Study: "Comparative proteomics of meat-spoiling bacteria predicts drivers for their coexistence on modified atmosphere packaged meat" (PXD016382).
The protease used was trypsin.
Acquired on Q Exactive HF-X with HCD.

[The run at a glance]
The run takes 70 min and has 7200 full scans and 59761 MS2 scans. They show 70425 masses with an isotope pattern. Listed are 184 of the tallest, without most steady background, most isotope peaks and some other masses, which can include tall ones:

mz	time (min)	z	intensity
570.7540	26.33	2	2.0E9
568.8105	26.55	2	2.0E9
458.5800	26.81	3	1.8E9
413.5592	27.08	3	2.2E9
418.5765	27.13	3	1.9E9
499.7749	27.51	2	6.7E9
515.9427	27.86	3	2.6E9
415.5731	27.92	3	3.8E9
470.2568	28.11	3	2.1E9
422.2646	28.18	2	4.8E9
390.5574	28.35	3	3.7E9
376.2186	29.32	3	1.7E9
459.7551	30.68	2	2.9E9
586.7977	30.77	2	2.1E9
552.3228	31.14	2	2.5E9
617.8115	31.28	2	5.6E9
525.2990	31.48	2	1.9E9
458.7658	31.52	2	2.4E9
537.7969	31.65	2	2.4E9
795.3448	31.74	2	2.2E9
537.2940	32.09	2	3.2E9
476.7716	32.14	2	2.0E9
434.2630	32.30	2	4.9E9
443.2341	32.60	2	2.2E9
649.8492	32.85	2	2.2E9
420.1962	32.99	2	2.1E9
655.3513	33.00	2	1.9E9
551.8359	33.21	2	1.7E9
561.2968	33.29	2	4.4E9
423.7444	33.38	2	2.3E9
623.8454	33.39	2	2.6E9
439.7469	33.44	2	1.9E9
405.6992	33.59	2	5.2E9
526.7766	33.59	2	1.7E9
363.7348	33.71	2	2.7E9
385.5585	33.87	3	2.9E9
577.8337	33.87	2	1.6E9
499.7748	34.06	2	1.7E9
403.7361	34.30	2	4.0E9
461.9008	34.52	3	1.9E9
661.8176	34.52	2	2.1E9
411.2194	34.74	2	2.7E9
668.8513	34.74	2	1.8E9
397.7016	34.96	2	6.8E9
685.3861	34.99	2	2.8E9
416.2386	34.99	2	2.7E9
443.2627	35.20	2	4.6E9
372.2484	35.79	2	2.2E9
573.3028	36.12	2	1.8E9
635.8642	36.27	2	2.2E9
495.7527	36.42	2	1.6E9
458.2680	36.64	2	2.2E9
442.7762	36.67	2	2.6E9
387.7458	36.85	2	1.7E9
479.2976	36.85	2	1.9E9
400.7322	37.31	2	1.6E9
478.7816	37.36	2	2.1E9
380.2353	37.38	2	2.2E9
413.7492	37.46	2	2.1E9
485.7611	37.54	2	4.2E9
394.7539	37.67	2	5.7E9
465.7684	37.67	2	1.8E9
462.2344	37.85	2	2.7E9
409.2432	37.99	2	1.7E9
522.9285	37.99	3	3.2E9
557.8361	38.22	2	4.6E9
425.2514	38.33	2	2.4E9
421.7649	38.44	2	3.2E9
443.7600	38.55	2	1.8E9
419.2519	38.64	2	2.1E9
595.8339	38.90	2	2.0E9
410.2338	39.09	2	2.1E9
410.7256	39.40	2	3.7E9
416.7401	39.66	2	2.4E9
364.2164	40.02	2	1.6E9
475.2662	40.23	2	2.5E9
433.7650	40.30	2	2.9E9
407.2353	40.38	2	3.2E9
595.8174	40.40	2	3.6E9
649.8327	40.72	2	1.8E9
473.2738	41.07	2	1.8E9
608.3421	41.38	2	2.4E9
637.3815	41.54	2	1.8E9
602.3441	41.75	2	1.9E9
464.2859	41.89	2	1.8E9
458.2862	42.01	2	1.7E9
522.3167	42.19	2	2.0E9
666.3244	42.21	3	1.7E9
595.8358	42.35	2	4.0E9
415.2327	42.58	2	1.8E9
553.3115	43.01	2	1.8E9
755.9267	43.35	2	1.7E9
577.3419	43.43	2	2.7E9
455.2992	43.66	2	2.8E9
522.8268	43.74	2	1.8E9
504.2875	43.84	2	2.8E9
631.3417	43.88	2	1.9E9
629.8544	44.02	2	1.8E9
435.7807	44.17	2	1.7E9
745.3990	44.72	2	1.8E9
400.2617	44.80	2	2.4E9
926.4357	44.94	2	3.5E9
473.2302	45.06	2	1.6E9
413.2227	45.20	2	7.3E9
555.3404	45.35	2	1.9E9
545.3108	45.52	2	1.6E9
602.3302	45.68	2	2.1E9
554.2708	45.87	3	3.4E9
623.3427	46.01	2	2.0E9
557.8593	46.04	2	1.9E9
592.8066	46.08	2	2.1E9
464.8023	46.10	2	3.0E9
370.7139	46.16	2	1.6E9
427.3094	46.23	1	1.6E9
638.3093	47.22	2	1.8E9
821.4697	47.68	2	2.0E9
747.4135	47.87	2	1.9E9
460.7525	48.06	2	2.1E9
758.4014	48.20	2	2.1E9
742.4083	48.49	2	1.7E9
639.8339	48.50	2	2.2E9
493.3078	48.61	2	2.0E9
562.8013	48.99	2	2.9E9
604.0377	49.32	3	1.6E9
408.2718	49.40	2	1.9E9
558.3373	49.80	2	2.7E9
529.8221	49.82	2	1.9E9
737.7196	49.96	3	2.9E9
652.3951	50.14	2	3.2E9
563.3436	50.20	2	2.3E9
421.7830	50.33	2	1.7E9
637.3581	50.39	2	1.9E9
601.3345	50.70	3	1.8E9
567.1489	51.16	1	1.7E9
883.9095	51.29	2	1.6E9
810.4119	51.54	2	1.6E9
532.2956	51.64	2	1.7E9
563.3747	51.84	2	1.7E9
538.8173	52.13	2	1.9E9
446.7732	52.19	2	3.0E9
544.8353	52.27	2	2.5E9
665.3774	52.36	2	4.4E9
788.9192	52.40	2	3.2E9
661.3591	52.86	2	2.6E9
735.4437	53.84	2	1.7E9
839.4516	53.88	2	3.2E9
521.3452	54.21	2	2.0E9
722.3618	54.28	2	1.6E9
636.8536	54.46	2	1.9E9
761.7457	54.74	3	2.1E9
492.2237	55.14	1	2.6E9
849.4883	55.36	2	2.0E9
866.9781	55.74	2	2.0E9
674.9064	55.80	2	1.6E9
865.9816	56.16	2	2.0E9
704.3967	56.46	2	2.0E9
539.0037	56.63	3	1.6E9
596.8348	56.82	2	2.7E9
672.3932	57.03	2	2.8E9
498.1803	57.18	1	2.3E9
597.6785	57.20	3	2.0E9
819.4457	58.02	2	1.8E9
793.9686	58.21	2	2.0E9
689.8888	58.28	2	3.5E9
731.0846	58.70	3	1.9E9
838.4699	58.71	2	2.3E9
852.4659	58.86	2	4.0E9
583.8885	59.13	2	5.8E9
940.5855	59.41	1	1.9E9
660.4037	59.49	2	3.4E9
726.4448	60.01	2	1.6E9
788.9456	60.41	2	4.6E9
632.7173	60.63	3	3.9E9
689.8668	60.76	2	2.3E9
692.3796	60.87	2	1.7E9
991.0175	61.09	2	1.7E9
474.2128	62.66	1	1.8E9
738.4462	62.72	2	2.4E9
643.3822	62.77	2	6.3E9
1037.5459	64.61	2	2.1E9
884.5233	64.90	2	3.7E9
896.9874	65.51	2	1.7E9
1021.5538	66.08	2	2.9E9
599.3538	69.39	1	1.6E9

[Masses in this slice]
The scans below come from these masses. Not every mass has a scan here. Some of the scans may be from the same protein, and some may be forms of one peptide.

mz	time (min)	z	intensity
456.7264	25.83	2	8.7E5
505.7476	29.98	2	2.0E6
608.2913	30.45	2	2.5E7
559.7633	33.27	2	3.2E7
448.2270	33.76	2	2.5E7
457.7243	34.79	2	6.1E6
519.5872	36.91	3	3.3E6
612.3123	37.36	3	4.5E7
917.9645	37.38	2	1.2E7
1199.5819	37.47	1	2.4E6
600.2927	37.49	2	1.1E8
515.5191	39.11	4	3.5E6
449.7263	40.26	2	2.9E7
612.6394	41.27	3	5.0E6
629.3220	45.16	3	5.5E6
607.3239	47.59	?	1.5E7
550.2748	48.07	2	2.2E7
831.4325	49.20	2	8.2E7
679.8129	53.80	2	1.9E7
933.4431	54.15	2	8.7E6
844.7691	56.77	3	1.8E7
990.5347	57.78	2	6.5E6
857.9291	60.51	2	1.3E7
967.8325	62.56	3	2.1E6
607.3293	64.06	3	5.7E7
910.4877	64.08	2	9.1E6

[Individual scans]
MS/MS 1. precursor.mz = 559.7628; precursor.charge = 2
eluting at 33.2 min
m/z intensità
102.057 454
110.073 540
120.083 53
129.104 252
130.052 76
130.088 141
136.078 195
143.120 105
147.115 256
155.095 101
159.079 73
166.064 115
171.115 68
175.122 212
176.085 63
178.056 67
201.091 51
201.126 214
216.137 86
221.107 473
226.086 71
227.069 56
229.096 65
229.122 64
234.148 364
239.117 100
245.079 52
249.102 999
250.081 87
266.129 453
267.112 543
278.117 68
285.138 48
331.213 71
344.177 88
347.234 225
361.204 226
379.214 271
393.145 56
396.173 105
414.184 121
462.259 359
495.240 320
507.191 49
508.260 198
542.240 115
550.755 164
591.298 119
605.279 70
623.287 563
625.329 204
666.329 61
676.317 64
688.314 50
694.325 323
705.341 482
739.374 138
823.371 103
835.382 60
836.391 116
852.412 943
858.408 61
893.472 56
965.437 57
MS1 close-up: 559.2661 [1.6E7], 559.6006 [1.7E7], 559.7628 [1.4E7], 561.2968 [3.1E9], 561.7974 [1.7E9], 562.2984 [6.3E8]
First choice: EHFNETWR
Conf.: 99%
Lower-ranked matches: -
Source protein: Aldo/keto reductase (ytbE, A0A1D2LK16)
Marked peaks: {"102.057": "a1", "110.073": "immonium H", "120.083": "immonium F", "175.122": "y1", "239.117": "a2", "249.102": "b2-H2O", "267.112": "b2", "285.138": "internal-HF", "344.177": "y2-NH3", "361.204": "y2", "396.173": "b3-H2O", "414.184": "b3", "495.240": "y7^2", "550.755": "prec-H2O^2", "591.298": "y4", "688.314": "y5-NH3", "705.341": "y5", "835.382": "y6-NH3", "852.412": "y6"}
Probable second peptide in the scan: HQLEDAENNYDLSK, 3+, precursor 559.27. Ions: y1 147.115, y2 234.148, b2 266.129, y3 347.234, b3 379.214, y4 462.259, b4 508.260, b5 623.287, y5 625.329, b6 694.325, y6 739.374, b7 823.371

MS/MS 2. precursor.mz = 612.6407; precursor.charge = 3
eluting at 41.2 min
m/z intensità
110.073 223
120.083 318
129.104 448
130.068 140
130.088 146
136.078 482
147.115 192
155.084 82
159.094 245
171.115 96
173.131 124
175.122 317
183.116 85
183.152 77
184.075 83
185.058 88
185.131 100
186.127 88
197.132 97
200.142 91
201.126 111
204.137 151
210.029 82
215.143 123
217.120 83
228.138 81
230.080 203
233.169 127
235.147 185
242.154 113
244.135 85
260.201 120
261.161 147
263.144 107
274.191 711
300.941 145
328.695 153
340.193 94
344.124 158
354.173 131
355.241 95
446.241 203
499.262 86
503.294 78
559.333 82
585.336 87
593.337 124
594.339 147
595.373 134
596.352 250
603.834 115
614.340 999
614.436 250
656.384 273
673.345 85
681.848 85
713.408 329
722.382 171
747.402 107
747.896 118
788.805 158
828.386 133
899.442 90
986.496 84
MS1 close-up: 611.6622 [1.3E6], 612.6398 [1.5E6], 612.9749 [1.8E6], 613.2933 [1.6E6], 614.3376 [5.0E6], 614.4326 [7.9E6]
First choice: N(deam)NNIQHQSWGPLGQNK
Conf.: 65%
Lower-ranked matches: NN(deam)NIQHQSWGPLGQNK - 35%
Source protein: Aldo/keto reductase (ytbE, A0A1D2LK16)
Marked peaks under the best match: {"110.073": "immonium H", "129.104": "y1-H2O", "130.088": "y1-NH3", "147.115": "y1", "159.094": "immonium W", "230.080": "b2", "244.135": "y2-NH3", "261.161": "y2", "328.695": "y6^2", "344.124": "b3", "446.241": "y4", "559.333": "y5", "656.384": "y6", "681.848": "y12-NH3^2", "713.408": "y7"}

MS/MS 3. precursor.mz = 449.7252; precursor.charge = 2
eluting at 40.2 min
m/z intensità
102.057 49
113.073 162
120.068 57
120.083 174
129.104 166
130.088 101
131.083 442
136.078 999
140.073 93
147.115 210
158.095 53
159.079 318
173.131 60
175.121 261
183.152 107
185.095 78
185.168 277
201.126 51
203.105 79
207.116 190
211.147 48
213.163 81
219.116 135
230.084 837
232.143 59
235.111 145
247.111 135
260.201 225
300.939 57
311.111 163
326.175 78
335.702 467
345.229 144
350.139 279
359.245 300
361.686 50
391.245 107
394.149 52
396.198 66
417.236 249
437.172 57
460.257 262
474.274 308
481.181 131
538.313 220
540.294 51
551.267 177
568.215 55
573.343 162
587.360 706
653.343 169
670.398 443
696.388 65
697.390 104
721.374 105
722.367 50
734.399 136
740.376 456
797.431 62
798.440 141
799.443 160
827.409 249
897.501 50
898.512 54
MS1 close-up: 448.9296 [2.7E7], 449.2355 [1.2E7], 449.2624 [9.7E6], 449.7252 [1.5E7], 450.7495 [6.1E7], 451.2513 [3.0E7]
First choice: ASSDFMIK
Conf.: 90%
Lower-ranked matches: -
Source protein: Putative sugar-phosphate epimerase/isomerase (iolH, A0A1D2KWU2)
Marked peaks: {"120.083": "immonium F", "129.104": "y1-H2O", "130.088": "y1-NH3", "131.083": "a2", "147.115": "y1", "159.079": "b2", "260.201": "y2", "350.139": "internal-SDF", "361.686": "y6-H2O^2", "391.245": "y3", "394.149": "internal-DFM", "437.172": "internal-SSDF", "481.181": "internal-SDFM", "538.313": "y4", "653.343": "y5", "722.367": "y6-H2O", "740.376": "y6", "827.409": "y7"}
Probable second peptide in the scan: YM(ox)IDALR, 2+, precursor 449.23. Ions: y1 175.121, b2 311.111, y3 359.245, y4 474.274, y5 587.360, y6 734.399

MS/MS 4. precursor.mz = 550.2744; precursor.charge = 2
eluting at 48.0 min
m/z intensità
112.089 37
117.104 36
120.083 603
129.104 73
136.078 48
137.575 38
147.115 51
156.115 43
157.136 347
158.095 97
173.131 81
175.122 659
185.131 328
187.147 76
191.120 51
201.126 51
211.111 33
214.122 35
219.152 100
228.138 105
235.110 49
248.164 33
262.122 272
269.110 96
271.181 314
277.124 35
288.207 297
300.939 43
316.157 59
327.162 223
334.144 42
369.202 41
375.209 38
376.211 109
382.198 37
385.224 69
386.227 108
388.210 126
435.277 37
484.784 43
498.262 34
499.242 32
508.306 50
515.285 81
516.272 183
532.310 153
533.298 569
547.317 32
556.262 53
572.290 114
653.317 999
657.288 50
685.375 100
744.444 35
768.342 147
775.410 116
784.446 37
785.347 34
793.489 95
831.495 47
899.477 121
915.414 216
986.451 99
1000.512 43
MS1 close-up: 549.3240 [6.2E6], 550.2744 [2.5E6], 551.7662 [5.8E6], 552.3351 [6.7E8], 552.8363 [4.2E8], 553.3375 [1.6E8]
First choice: LAFDPSMYR
Conf.: 99%
Lower-ranked matches: -
Source protein: Putative sugar-phosphate epimerase/isomerase (iolH, A0A1D2KWU2)
Marked peaks: {"112.089": "immonium R-NH3", "120.083": "immonium F", "136.078": "immonium Y", "157.136": "a2", "158.095": "y1-NH3", "175.122": "y1", "185.131": "b2", "327.162": "y5^2", "334.144": "internal-AFD", "556.262": "y4", "653.317": "y5", "768.342": "y6", "915.414": "y7", "986.451": "y8"}
Probable second peptide in the scan: VTDVLFYSR, 2+, precursor 550.30. Ions: b2 201.126, b3 316.157, y4 572.290, y5 685.375, y6 784.446, y7 899.477

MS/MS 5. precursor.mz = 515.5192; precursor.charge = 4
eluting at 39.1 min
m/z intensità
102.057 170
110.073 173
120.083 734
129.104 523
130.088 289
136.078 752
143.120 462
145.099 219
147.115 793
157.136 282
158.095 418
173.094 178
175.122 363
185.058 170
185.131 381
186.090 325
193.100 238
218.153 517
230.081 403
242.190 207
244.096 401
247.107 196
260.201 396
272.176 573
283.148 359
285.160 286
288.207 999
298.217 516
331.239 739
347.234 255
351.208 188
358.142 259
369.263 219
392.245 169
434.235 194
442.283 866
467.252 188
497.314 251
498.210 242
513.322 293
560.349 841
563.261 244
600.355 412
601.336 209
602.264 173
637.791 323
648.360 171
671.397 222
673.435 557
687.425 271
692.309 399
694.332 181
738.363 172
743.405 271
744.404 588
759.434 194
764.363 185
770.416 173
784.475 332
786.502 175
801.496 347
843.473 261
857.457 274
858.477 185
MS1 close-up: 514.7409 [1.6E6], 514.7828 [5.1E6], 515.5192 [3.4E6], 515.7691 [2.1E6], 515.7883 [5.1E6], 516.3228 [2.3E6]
First choice: RYENEAM(ox)VGHAIASAGIPR isolated at M+1
Conf.: 95%
Lower-ranked matches: -
Source protein: Aldo/keto reductase (ytbE, A0A1D2LK16)
Marked peaks: {"102.057": "immonium E", "110.073": "immonium H", "136.078": "immonium Y", "158.095": "y1-NH3", "175.122": "y1", "272.176": "y2", "442.283": "y4", "513.322": "y5", "563.261": "b4", "600.355": "y6", "602.264": "b10^2", "637.791": "b11^2", "648.360": "y13^2", "671.397": "y7", "692.309": "b5", "694.332": "b12^2", "764.363": "b14-H2O^2", "784.475": "y8"}

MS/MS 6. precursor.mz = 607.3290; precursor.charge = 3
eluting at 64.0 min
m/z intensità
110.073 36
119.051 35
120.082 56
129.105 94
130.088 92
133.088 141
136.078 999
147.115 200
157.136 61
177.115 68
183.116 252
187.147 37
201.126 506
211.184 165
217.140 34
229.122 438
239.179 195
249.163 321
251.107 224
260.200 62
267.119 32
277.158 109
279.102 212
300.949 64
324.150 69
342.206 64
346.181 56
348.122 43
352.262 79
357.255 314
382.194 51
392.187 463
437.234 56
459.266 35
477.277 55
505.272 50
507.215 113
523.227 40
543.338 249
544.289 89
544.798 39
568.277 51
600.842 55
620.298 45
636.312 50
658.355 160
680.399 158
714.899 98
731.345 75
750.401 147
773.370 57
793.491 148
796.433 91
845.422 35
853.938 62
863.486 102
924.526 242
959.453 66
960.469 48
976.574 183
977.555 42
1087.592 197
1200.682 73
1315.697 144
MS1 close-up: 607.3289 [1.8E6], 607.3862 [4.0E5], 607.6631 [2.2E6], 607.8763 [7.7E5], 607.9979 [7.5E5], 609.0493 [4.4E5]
First choice: LDYLDLYMIHWPIK
Conf.: 99%
Lower-ranked matches: -
Source protein: Aldo/keto reductase (ytbE, A0A1D2LK16)
Marked peaks: {"110.073": "immonium H", "129.105": "y1-H2O", "130.088": "y1-NH3", "136.078": "immonium Y", "147.115": "y1", "201.126": "a2", "229.122": "b2", "249.163": "internal-YL-CO", "251.107": "internal-DY-CO", "260.200": "y2", "277.158": "internal-YL", "279.102": "internal-DY", "324.150": "internal-HW", "342.206": "internal-LDL", "357.255": "y3", "382.194": "internal-MIH", "392.187": "b3", "437.234": "internal-IHW", "477.277": "a4", "505.272": "b4", "507.215": "internal-DYLD", "523.227": "internal-DLYM", "543.338": "y4", "568.277": "internal-MIHW", "600.842": "y9^2", "620.298": "b5", "658.355": "y10^2", "680.399": "y5", "714.899": "y11^2", "793.491": "y6", "796.433": "y12^2", "845.422": "y13-NH3^2", "853.938": "y13^2", "924.526": "y7", "1087.592": "y8", "1200.682": "y9", "1315.697": "y10"}

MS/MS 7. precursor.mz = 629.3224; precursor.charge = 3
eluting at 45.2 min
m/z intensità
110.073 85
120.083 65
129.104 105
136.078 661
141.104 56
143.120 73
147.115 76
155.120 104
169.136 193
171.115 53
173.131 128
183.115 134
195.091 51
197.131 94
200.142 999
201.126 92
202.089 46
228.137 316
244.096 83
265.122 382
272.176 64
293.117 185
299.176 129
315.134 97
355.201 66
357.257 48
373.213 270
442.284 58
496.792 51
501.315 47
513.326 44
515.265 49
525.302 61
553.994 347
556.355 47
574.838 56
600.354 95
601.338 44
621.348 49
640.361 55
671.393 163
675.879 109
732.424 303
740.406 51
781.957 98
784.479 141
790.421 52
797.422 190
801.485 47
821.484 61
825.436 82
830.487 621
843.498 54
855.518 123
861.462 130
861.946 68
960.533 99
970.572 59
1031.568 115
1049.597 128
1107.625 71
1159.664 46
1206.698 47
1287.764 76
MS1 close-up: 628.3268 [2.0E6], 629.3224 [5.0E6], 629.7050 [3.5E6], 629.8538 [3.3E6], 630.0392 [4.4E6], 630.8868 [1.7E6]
First choice: YENEAMVGHAIASAGIPR
Conf.: 99%
Lower-ranked matches: -
Source protein: Aldo/keto reductase (ytbE, A0A1D2LK16)
Marked peaks: {"110.073": "immonium H", "136.078": "immonium Y", "265.122": "a2", "272.176": "y2", "293.117": "b2", "315.134": "internal-NEA", "442.284": "y4", "496.792": "y10^2", "513.326": "y5", "525.302": "y11^2", "574.838": "y12^2", "600.354": "y6", "640.361": "y13^2", "671.393": "y7", "675.879": "y14^2", "740.406": "y15^2", "784.479": "y8", "797.422": "y16^2", "855.518": "y9", "861.946": "y17^2", "1049.597": "y11"}
Probable second peptide in the scan: NIPVGTVVHNIELKPEK, 3+, precursor 629.70. Ions: y1 147.115, b2 228.137, y3 373.213, y8 970.572, y9 1107.625, y10 1206.698

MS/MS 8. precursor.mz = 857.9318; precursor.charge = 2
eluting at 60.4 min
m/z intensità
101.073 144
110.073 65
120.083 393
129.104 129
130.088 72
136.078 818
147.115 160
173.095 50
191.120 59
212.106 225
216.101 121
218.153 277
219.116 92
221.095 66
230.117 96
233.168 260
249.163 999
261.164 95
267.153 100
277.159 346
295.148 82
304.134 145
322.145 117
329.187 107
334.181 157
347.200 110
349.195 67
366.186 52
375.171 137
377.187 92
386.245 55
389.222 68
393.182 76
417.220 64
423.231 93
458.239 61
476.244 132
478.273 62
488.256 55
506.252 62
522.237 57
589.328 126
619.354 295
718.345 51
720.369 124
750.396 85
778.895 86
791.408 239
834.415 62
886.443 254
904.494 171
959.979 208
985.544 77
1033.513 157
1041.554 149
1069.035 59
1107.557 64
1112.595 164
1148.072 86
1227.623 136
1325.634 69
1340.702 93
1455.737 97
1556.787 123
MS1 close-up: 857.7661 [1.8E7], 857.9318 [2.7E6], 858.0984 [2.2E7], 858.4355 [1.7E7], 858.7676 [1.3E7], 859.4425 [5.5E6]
First choice: FIQSMDELMPVFEK isolated at M+1
Conf.: 95%
Lower-ranked matches: -
Source protein: Putative sugar-phosphate epimerase/isomerase (iolH, A0A1D2KWU2)
Marked peaks: {"101.073": "immonium Q", "120.083": "immonium F", "129.104": "y1-H2O", "130.088": "y1-NH3", "147.115": "y1", "233.168": "a2", "261.164": "b2", "329.187": "internal-IQS", "389.222": "b3", "423.231": "y3", "488.256": "y8-NH3^2", "619.354": "y5", "718.345": "y12-H2O^2", "750.396": "y6", "1107.557": "y9", "1325.634": "y11"}

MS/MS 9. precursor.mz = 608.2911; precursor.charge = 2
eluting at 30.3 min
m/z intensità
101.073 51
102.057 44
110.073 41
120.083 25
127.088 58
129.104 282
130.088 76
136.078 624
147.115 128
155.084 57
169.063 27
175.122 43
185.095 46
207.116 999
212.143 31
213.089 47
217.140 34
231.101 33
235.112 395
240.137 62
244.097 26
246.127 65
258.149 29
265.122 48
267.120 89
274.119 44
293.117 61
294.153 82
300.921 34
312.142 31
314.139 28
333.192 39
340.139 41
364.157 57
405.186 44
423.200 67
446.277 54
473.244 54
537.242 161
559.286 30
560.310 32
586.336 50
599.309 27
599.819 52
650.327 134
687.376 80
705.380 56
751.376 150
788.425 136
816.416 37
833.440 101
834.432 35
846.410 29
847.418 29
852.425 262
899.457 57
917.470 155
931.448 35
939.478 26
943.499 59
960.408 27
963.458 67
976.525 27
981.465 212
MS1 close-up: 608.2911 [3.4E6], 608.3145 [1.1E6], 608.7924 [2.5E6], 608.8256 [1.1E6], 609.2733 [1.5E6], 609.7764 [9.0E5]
First choice: AYETTLNEM(ox)K
Conf.: 99%
Lower-ranked matches: -
Source protein: Aldo/keto reductase (ytbE, A0A1D2LK16)
Marked peaks: {"102.057": "immonium E", "129.104": "y1-H2O", "130.088": "y1-NH3", "136.078": "immonium Y", "147.115": "y1", "207.116": "a2", "213.089": "internal-ET-H2O", "231.101": "internal-ET", "235.112": "b2", "244.097": "internal-NE", "265.122": "internal-YE-CO", "293.117": "internal-YE", "294.153": "y2", "364.157": "b3", "405.186": "y3-H2O", "423.200": "y3", "473.244": "y4-CH4SO", "537.242": "y4", "650.327": "y5", "687.376": "y6-CH4SO", "751.376": "y6", "788.425": "y7-CH4SO", "852.425": "y7", "917.470": "y8-CH4SO", "963.458": "y8-H2O", "981.465": "y8"}

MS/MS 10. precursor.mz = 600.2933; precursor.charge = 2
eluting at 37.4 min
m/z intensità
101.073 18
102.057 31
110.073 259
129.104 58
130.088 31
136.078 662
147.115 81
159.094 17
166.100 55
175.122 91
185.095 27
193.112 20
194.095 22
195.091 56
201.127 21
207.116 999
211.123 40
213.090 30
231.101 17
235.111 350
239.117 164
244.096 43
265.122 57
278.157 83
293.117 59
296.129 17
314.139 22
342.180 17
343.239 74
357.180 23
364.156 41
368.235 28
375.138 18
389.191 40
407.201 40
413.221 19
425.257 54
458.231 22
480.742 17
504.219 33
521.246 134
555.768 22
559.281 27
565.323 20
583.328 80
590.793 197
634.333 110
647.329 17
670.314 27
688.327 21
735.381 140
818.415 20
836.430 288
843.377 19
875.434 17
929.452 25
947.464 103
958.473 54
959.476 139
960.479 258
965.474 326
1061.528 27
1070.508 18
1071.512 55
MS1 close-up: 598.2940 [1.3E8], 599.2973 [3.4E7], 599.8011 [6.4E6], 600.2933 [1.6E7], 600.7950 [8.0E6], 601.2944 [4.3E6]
Compared with scan 9, the neutral mass is about 16.00 Da lighter. Recurring here: that scan's b2, b3 and y1. Moved by the same mass: that scan's y2 to 278.157, y3 to 407.201, y4 to 521.246, y5 to 634.333, y6 to 735.381.
First choice: AYETTLNEMK
Conf.: 99%
Lower-ranked matches: -
Source protein: Aldo/keto reductase (ytbE, A0A1D2LK16)
Marked peaks: {"102.057": "immonium E", "129.104": "y1-H2O", "130.088": "y1-NH3", "136.078": "immonium Y", "147.115": "y1", "207.116": "a2", "213.090": "internal-ET-H2O", "231.101": "internal-ET", "235.111": "b2", "244.096": "internal-NE", "265.122": "internal-YE-CO", "278.157": "y2", "293.117": "internal-YE", "357.180": "internal-LNE", "364.156": "b3", "375.138": "internal-NEM", "389.191": "y3-H2O", "407.201": "y3", "458.231": "internal-TLNE", "504.219": "y4-NH3", "521.246": "y4", "555.768": "y9-H2O^2", "634.333": "y5", "735.381": "y6", "818.415": "y7-H2O", "836.430": "y7", "947.464": "y8-H2O", "965.474": "y8"}

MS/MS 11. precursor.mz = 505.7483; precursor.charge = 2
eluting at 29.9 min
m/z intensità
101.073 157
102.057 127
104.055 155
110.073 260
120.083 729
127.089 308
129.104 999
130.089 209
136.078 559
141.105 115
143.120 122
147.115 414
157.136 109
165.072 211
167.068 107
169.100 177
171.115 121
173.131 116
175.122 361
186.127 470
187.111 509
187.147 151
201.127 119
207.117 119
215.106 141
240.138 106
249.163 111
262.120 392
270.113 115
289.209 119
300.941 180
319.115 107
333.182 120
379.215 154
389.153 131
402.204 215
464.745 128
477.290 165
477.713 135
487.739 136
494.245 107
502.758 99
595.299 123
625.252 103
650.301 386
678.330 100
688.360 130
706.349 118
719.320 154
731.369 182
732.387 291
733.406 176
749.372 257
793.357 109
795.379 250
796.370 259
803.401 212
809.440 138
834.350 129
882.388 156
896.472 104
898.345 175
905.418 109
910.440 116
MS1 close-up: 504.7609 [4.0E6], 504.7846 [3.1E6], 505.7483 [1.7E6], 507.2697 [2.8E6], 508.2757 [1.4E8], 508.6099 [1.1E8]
First choice: FNVGC(cam)SQAK
Conf.: 90%
Lower-ranked matches: -
Source protein: cysteine-S-conjugate beta-lyase (malY, A0A2X0QVZ1)
Marked peaks: {"120.083": "immonium F", "130.089": "y1-NH3", "147.115": "y1", "201.127": "y2-NH3", "262.120": "b2", "650.301": "y6", "749.372": "y7"}

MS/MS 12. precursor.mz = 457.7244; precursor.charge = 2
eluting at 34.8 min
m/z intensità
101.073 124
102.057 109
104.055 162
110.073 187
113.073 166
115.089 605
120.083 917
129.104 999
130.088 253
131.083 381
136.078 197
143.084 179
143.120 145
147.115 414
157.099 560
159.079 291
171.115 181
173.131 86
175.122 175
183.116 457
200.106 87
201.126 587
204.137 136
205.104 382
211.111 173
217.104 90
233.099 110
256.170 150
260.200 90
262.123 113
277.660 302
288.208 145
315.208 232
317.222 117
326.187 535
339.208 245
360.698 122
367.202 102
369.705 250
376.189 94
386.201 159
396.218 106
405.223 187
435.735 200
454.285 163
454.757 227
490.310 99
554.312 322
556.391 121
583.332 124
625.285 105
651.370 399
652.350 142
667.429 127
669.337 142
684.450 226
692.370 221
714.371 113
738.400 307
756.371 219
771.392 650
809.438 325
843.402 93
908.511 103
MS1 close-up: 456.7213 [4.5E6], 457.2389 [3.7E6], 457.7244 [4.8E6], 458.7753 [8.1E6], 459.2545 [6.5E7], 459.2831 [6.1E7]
Compared with scan 3, this peptide measures about 16.00 Da heavier. Recurring here: that scan's b2, y1 and y2. Shifted by that mass: that scan's y4 to 554.312, y5 to 669.337, y6 to 756.371, y7 to 843.402.
First choice: ASSDFM(ox)IK
Conf.: 99%
Lower-ranked matches: -
Source protein: Putative sugar-phosphate epimerase/isomerase (iolH, A0A1D2KWU2)
Marked peaks: {"104.055": "immonium M", "120.083": "immonium F", "129.104": "y1-H2O", "130.088": "y1-NH3", "131.083": "a2", "147.115": "y1", "159.079": "b2", "260.200": "y2", "277.660": "y4^2", "490.310": "y4-CH4SO", "554.312": "y4", "669.337": "y5", "692.370": "y6-CH4SO", "756.371": "y6", "843.402": "y7"}

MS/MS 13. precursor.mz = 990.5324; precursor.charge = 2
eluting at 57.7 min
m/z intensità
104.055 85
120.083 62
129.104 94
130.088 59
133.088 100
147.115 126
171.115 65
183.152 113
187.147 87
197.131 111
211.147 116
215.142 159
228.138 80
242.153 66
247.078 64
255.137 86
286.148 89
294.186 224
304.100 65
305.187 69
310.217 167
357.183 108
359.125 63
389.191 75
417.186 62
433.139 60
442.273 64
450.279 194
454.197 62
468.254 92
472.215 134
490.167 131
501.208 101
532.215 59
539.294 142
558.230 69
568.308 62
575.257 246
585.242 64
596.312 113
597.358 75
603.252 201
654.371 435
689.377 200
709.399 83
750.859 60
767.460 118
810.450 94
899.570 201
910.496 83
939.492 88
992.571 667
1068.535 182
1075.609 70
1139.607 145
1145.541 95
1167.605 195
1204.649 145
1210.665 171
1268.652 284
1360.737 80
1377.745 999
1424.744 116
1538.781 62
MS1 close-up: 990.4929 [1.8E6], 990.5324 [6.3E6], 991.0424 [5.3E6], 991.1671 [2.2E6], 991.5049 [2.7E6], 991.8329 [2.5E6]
First choice: ITLNNGVEM(ox)PQIGFGVFK
Conf.: 99%
Lower-ranked matches: -
Source protein: Aldo/keto reductase (ytbE, A0A1D2LK16)
Marked peaks: {"104.055": "immonium M", "120.083": "immonium F", "129.104": "y1-H2O", "130.088": "y1-NH3", "147.115": "y1", "187.147": "a2", "197.131": "b2-H2O", "215.142": "b2", "294.186": "y2", "310.217": "b3-H2O", "442.273": "b4", "450.279": "y4", "539.294": "b5-NH3", "596.312": "b6-NH3", "654.371": "y6", "767.460": "y7", "992.571": "y9", "1075.609": "y10-CH4SO", "1139.607": "y10", "1204.649": "y11-CH4SO", "1268.652": "y11", "1424.744": "y13", "1538.781": "y14"}

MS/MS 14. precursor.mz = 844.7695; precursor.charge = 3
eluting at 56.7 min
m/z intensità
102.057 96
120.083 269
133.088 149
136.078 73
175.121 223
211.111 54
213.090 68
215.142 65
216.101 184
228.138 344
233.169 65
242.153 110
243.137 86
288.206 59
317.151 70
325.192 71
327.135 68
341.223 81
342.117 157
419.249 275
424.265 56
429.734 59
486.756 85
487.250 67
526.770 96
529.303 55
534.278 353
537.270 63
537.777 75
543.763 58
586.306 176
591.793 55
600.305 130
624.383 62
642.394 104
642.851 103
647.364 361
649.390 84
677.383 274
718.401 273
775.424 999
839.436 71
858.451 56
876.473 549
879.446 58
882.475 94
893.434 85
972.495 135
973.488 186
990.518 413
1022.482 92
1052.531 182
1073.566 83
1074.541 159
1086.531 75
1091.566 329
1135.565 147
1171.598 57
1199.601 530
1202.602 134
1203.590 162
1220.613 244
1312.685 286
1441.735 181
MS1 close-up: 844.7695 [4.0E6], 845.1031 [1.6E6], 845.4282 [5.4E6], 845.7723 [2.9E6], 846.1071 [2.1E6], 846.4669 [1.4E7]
First choice: LNLQAHPYDFIETNTGAIDMIR
Conf.: 99%
Lower-ranked matches: -
Source protein: Putative sugar-phosphate epimerase/isomerase (iolH, A0A1D2KWU2)
Marked peaks: {"102.057": "immonium E", "120.083": "immonium F", "136.078": "immonium Y", "175.121": "y1", "211.111": "b2-NH3", "215.142": "internal-IE-CO", "216.101": "internal-TN", "228.138": "b2", "242.153": "internal-LQ", "243.137": "internal-IE", "288.206": "y2", "317.151": "internal-TNT", "341.223": "b3", "419.249": "y3", "429.734": "y8-H2O^2", "486.756": "y9-H2O^2", "487.250": "y9-NH3^2", "526.770": "b9^2", "534.278": "y4", "537.777": "y10-NH3^2", "591.793": "b10-NH3^2", "600.305": "b10^2", "647.364": "y5", "649.390": "a6", "677.383": "b6", "718.401": "y6", "775.424": "y7", "876.473": "y8", "879.446": "b15^2", "973.488": "y9-NH3", "990.518": "y9", "1052.531": "b9", "1073.566": "y10-H2O", "1074.541": "y10-NH3", "1091.566": "y10", "1199.601": "b10", "1202.602": "y11-H2O", "1203.590": "y11-NH3", "1220.613": "y11", "1312.685": "b11", "1441.735": "b12"}

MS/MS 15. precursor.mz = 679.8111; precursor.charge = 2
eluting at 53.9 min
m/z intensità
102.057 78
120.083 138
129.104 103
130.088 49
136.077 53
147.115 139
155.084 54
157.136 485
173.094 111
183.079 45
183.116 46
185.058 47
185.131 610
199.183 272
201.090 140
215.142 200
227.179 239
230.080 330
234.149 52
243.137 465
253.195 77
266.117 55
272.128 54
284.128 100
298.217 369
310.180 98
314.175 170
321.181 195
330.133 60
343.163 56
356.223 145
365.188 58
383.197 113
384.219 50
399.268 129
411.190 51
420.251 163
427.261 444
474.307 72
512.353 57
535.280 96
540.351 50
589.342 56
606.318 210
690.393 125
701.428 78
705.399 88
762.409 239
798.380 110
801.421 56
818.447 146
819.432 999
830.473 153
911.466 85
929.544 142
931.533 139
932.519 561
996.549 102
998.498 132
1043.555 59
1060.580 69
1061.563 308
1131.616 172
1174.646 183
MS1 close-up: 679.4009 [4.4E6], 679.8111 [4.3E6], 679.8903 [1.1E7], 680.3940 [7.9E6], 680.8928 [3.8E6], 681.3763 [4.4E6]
First choice: DNMSIEDMIYK
Conf.: 90%
Lower-ranked matches: -
Source protein: Putative sugar-phosphate epimerase/isomerase (iolH, A0A1D2KWU2)
Marked peaks: {"102.057": "immonium E", "129.104": "y1-H2O", "130.088": "y1-NH3", "136.077": "immonium Y", "147.115": "y1", "230.080": "b2", "310.180": "y2", "798.380": "y6", "911.466": "y7", "998.498": "y8"}
Probable second peptide in the scan: AILELGGVADVSSK, 2+, precursor 679.89. Ions: b2 185.131, y2 234.149, b3 298.217, y3 321.181, y4 420.251, b4 427.261, y5 535.280, y6 606.318, y8 762.409, y9 819.432, y10 932.519, y11 1061.563, y12 1174.646

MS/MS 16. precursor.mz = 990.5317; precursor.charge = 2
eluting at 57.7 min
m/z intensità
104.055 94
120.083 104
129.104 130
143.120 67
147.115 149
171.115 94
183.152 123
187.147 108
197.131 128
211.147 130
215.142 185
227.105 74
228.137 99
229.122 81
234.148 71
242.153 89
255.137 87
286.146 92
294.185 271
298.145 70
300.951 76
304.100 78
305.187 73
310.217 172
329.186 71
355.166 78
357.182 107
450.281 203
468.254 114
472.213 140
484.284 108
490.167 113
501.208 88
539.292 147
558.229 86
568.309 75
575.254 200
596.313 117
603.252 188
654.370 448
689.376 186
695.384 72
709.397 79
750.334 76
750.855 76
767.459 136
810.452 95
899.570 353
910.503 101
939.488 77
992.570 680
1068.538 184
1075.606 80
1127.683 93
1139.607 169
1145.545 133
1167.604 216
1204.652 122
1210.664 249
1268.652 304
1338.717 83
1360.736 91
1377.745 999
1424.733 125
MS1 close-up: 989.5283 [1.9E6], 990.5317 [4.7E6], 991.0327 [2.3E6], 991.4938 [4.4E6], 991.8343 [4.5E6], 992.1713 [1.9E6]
The same precursor as scan 13 and at about the same time. Shared peaks include scan 13's y2, y4, y6, y7, y9, y10, y11 and y13.
First choice: ITLNNGVEM(ox)PQIGFGVFK
Conf.: 99%
Lower-ranked matches: -
Source protein: Aldo/keto reductase (ytbE, A0A1D2LK16)
Marked peaks: {"104.055": "immonium M", "120.083": "immonium F", "129.104": "y1-H2O", "147.115": "y1", "187.147": "a2", "197.131": "b2-H2O", "215.142": "b2", "286.146": "internal-GVE", "294.185": "y2", "310.217": "b3-H2O", "329.186": "internal-TLN", "450.281": "y4", "539.292": "b5-NH3", "596.313": "b6-NH3", "654.370": "y6", "695.384": "b7-NH3", "767.459": "y7", "992.570": "y9", "1075.606": "y10-CH4SO", "1139.607": "y10", "1204.652": "y11-CH4SO", "1268.652": "y11", "1360.736": "y13-CH4SO", "1424.733": "y13"}

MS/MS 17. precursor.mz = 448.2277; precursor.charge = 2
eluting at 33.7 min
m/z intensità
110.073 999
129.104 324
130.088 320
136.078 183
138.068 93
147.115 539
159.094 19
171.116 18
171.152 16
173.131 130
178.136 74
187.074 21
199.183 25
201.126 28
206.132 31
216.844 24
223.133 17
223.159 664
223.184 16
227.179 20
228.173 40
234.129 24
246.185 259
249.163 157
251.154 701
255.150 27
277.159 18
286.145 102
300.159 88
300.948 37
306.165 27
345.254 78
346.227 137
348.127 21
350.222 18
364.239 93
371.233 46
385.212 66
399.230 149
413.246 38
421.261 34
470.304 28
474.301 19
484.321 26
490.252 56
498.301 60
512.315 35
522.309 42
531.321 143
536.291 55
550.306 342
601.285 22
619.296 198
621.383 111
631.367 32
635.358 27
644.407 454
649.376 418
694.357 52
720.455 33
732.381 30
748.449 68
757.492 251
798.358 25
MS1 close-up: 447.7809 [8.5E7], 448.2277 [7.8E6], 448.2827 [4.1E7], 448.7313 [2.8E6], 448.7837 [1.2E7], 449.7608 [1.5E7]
First choice: YIEMSPR
Conf.: 90%
Lower-ranked matches: -
Source protein: Putative sugar-phosphate epimerase/isomerase (iolH, A0A1D2KWU2)
Marked peaks: {"136.078": "immonium Y", "249.163": "a2", "255.150": "y2-NH3", "277.159": "b2", "490.252": "y4", "601.285": "y5-H2O", "619.296": "y5", "732.381": "y6"}

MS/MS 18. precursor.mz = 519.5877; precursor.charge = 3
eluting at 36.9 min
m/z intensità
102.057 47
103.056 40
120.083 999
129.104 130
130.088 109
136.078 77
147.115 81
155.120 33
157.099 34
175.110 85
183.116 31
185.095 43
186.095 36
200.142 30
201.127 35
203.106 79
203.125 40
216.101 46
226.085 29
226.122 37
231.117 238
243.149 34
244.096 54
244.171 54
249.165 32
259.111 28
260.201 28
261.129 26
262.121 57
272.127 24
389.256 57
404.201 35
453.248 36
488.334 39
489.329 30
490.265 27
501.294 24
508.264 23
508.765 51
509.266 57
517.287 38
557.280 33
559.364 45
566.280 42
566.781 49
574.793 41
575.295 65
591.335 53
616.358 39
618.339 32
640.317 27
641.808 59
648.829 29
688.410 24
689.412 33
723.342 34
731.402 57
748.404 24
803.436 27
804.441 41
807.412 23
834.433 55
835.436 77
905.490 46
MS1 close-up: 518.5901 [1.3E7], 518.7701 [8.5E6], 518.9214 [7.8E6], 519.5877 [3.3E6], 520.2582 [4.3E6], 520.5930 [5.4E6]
First choice: none found

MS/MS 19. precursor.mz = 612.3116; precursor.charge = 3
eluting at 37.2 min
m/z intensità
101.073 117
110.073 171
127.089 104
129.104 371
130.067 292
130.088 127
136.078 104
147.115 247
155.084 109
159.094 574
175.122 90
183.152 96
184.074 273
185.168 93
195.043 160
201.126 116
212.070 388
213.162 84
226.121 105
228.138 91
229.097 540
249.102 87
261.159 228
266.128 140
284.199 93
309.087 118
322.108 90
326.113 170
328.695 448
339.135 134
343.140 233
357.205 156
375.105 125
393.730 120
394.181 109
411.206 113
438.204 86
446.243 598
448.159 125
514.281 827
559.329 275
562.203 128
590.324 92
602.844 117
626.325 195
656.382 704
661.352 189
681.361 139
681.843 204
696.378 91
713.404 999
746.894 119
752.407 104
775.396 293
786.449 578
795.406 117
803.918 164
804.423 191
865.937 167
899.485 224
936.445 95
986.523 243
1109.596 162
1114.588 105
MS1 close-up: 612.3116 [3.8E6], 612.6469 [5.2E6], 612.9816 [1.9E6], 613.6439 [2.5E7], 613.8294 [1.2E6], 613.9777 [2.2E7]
First choice: NNNIQHQSWGPLGQNK
Conf.: 99%
Lower-ranked matches: -
Source protein: Aldo/keto reductase (ytbE, A0A1D2LK16)
Marked peaks: {"101.073": "immonium Q", "110.073": "immonium H", "127.089": "internal-GP-CO", "129.104": "y1-H2O", "130.088": "y1-NH3", "147.115": "y1", "155.084": "internal-GP", "159.094": "immonium W", "212.070": "b2-NH3", "228.138": "internal-NI", "229.097": "b2", "261.159": "y2", "266.128": "internal-QH", "326.113": "b3-NH3", "328.695": "y6^2", "343.140": "b3", "357.205": "y7^2", "446.243": "y4", "559.329": "y5", "626.325": "y11^2", "656.382": "y6", "681.843": "y12-NH3^2", "696.378": "y7-NH3", "713.404": "y7", "746.894": "y13^2", "795.406": "y14-NH3^2", "803.918": "y14^2", "804.423": "y14^2 isotope", "899.485": "y8", "936.445": "b8", "986.523": "y9", "1114.588": "y10"}

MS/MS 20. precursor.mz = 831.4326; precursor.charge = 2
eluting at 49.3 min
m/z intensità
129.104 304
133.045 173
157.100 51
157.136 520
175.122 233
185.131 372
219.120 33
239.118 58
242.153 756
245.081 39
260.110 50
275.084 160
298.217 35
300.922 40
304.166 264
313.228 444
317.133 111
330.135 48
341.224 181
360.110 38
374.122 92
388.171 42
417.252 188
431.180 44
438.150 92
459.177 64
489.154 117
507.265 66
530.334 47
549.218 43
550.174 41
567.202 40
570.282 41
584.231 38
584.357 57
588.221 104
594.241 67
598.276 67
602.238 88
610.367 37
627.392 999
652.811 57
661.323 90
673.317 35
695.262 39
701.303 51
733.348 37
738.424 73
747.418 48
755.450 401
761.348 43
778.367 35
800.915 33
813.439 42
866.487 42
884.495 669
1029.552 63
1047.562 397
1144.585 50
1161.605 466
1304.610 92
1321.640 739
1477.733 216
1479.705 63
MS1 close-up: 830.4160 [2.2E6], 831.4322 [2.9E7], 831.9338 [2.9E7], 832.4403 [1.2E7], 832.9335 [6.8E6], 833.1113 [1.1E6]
First choice: AIGVC(cam)NYEQPLLER
Conf.: 99%
Lower-ranked matches: -
Source protein: Aldo/keto reductase (ytbE, A0A1D2LK16)
Marked peaks: {"129.104": "internal-GV-CO", "133.045": "immonium C(cam)", "157.100": "internal-GV", "157.136": "a2", "175.122": "y1", "185.131": "b2", "242.153": "b3", "260.110": "internal-VC(cam)", "275.084": "internal-C(cam)N", "304.166": "y2", "313.228": "a4", "317.133": "internal-GVC(cam)", "341.224": "b4", "417.252": "y3", "431.180": "internal-GVC(cam)N", "438.150": "internal-C(cam)NY", "530.334": "y4", "598.276": "b6-NH3", "610.367": "y5-NH3", "627.392": "y5", "652.811": "y10-NH3^2", "661.323": "y10^2", "738.424": "y6-NH3", "755.450": "y6", "778.367": "b7", "866.487": "y7-H2O", "884.495": "y7", "1029.552": "y8-H2O", "1047.562": "y8", "1144.585": "y9-NH3", "1161.605": "y9", "1304.610": "y10-NH3", "1321.640": "y10", "1477.733": "y12"}

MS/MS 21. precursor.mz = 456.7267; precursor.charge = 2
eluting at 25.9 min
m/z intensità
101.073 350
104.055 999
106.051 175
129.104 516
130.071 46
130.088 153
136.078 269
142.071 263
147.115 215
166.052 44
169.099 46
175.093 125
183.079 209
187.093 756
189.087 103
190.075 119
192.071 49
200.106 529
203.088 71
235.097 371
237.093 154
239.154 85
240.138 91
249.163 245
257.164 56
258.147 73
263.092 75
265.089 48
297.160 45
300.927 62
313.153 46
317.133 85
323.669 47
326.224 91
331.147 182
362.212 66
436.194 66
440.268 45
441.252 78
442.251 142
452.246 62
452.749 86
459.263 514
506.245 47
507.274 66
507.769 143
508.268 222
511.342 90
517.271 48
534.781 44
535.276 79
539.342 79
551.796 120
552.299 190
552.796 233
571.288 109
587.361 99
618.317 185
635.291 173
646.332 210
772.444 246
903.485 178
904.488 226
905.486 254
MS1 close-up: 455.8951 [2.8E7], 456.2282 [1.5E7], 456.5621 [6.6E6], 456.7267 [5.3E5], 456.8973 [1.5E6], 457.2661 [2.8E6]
First choice: YIEM(ox)SPR isolated at M+1
Conf.: 30%
Lower-ranked matches: -
Source protein: Putative sugar-phosphate epimerase/isomerase (iolH, A0A1D2KWU2), if the peptide is right
Marked peaks: {"104.055": "immonium M", "136.078": "immonium Y", "249.163": "a2", "506.245": "y4", "635.291": "y5"}

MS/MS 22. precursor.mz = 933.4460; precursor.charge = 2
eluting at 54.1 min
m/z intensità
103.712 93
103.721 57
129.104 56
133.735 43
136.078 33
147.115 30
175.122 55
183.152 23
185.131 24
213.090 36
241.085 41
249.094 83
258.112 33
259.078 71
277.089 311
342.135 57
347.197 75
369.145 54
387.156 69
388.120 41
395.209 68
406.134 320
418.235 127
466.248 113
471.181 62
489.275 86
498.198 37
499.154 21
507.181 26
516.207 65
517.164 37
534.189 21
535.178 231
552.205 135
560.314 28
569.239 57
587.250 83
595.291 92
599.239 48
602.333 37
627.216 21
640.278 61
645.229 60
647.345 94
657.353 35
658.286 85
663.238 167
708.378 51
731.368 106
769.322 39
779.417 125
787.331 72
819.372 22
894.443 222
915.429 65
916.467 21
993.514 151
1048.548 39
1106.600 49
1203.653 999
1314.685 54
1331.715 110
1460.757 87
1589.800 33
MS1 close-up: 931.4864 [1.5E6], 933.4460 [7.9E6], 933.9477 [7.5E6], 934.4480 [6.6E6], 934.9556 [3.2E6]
First choice: M(ox)EEEQPIVDALEAGYR
Conf.: 99%
Lower-ranked matches: -
Source protein: Aldo/keto reductase (ytbE, A0A1D2LK16)
Marked peaks: {"136.078": "immonium Y", "175.122": "y1", "185.131": "internal-AL", "213.090": "b2-CH4SO", "249.094": "a2", "258.112": "internal-EQ", "259.078": "b2-H2O", "277.089": "b2", "342.135": "b3-CH4SO", "369.145": "internal-EEQ-H2O", "387.156": "internal-EEQ", "388.120": "b3-H2O", "395.209": "y3", "406.134": "b3", "466.248": "y4", "471.181": "b4-CH4SO", "507.181": "a4", "517.164": "b4-H2O", "535.178": "b4", "595.291": "y5", "599.239": "b5-CH4SO", "602.333": "y11^2", "645.229": "b5-H2O", "657.353": "y12-H2O^2", "663.238": "b5", "708.378": "y6", "779.417": "y7", "894.443": "y8", "993.514": "y9", "1106.600": "y10", "1203.653": "y11", "1314.685": "y12-NH3", "1331.715": "y12", "1460.757": "y13", "1589.800": "y14"}

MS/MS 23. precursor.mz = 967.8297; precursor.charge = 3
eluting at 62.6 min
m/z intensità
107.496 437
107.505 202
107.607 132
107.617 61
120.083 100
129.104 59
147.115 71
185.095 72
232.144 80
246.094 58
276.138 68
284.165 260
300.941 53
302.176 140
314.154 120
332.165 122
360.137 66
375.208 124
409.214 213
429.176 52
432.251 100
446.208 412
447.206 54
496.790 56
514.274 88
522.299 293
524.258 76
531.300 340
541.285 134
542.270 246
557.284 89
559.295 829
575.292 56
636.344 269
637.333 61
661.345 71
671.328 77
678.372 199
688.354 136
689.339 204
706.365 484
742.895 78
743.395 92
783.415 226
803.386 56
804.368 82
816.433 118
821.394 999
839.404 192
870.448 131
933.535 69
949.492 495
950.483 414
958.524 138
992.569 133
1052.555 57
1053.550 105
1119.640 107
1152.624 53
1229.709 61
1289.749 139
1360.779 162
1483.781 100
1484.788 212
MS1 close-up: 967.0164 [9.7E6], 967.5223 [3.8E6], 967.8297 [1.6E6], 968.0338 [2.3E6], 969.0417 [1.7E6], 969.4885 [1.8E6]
First choice: MNNVFSDKITLNN(deam)GVEMPQIGFGVFK isolated at M+1
Conf.: 30%
Lower-ranked matches: MNNVFSDKITLN(deam)NGVEMPQIGFGVFK isolated at M+1 - 5%
Source protein: Aldo/keto reductase (ytbE, A0A1D2LK16), if the peptide is right
Marked peaks under the best match: {"120.083": "immonium F", "129.104": "y1-H2O", "147.115": "y1", "246.094": "b2", "360.137": "b3", "496.790": "y9^2", "992.569": "y9"}

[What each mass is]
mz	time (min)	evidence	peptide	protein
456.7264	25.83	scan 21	YIEM(ox)SPR isolated at M+1 (only a guess)	iolH, if the peptide is right
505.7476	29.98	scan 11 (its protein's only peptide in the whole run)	FNVGC(cam)SQAK	malY (rests on one peptide)
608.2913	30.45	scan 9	AYETTLNEM(ox)K	ytbE
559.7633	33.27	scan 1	EHFNETWR	ytbE
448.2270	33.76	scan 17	YIEMSPR	iolH
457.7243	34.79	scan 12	ASSDFM(ox)IK	iolH
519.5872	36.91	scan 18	unassigned	-
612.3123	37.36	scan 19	NNNIQHQSWGPLGQNK	ytbE
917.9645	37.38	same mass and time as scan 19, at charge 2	NNNIQHQSWGPLGQNK	ytbE
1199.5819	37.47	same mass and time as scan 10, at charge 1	AYETTLNEMK	ytbE
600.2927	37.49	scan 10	AYETTLNEMK	ytbE
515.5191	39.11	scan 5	RYENEAM(ox)VGHAIASAGIPR isolated at M+1	ytbE
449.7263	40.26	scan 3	ASSDFMIK	iolH
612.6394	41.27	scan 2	N(deam)NNIQHQSWGPLGQNK (site uncertain)	ytbE
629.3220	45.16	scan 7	YENEAMVGHAIASAGIPR	ytbE
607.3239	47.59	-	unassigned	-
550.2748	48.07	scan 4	LAFDPSMYR	iolH
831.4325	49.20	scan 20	AIGVC(cam)NYEQPLLER	ytbE
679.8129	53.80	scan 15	DNMSIEDMIYK	iolH
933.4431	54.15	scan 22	M(ox)EEEQPIVDALEAGYR	ytbE
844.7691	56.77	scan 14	LNLQAHPYDFIETNTGAIDMIR	iolH
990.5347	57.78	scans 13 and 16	ITLNNGVEM(ox)PQIGFGVFK	ytbE
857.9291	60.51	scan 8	FIQSMDELMPVFEK isolated at M+1	iolH
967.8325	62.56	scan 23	MNNVFSDKITLNN(deam)GVEMPQIGFGVFK isolated at M+1 (only a guess)	ytbE, if the peptide is right
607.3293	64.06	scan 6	LDYLDLYMIHWPIK	ytbE
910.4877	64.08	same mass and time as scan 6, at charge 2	LDYLDLYMIHWPIK	ytbE

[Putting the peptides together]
- Scans 1, 2, 5, 6, 7, 9, 10, 13, 16, 19, 20 and 22: 9 peptides of Aldo/keto reductase (ytbE, A0A1D2LK16). These scans cover residues 9-42, 49-67, 89-120, 133-146 and 177-192 of its 275 residues. Scan 23 may belong here too.
- Scans 3, 4, 8, 12, 14, 15 and 17: 6 peptides of Putative sugar-phosphate epimerase/isomerase (iolH, A0A1D2KWU2). These scans cover residues 3-22, 30-36, 124-137, 142-163 and 272-279 of its 291 residues. Scan 21 may belong here too.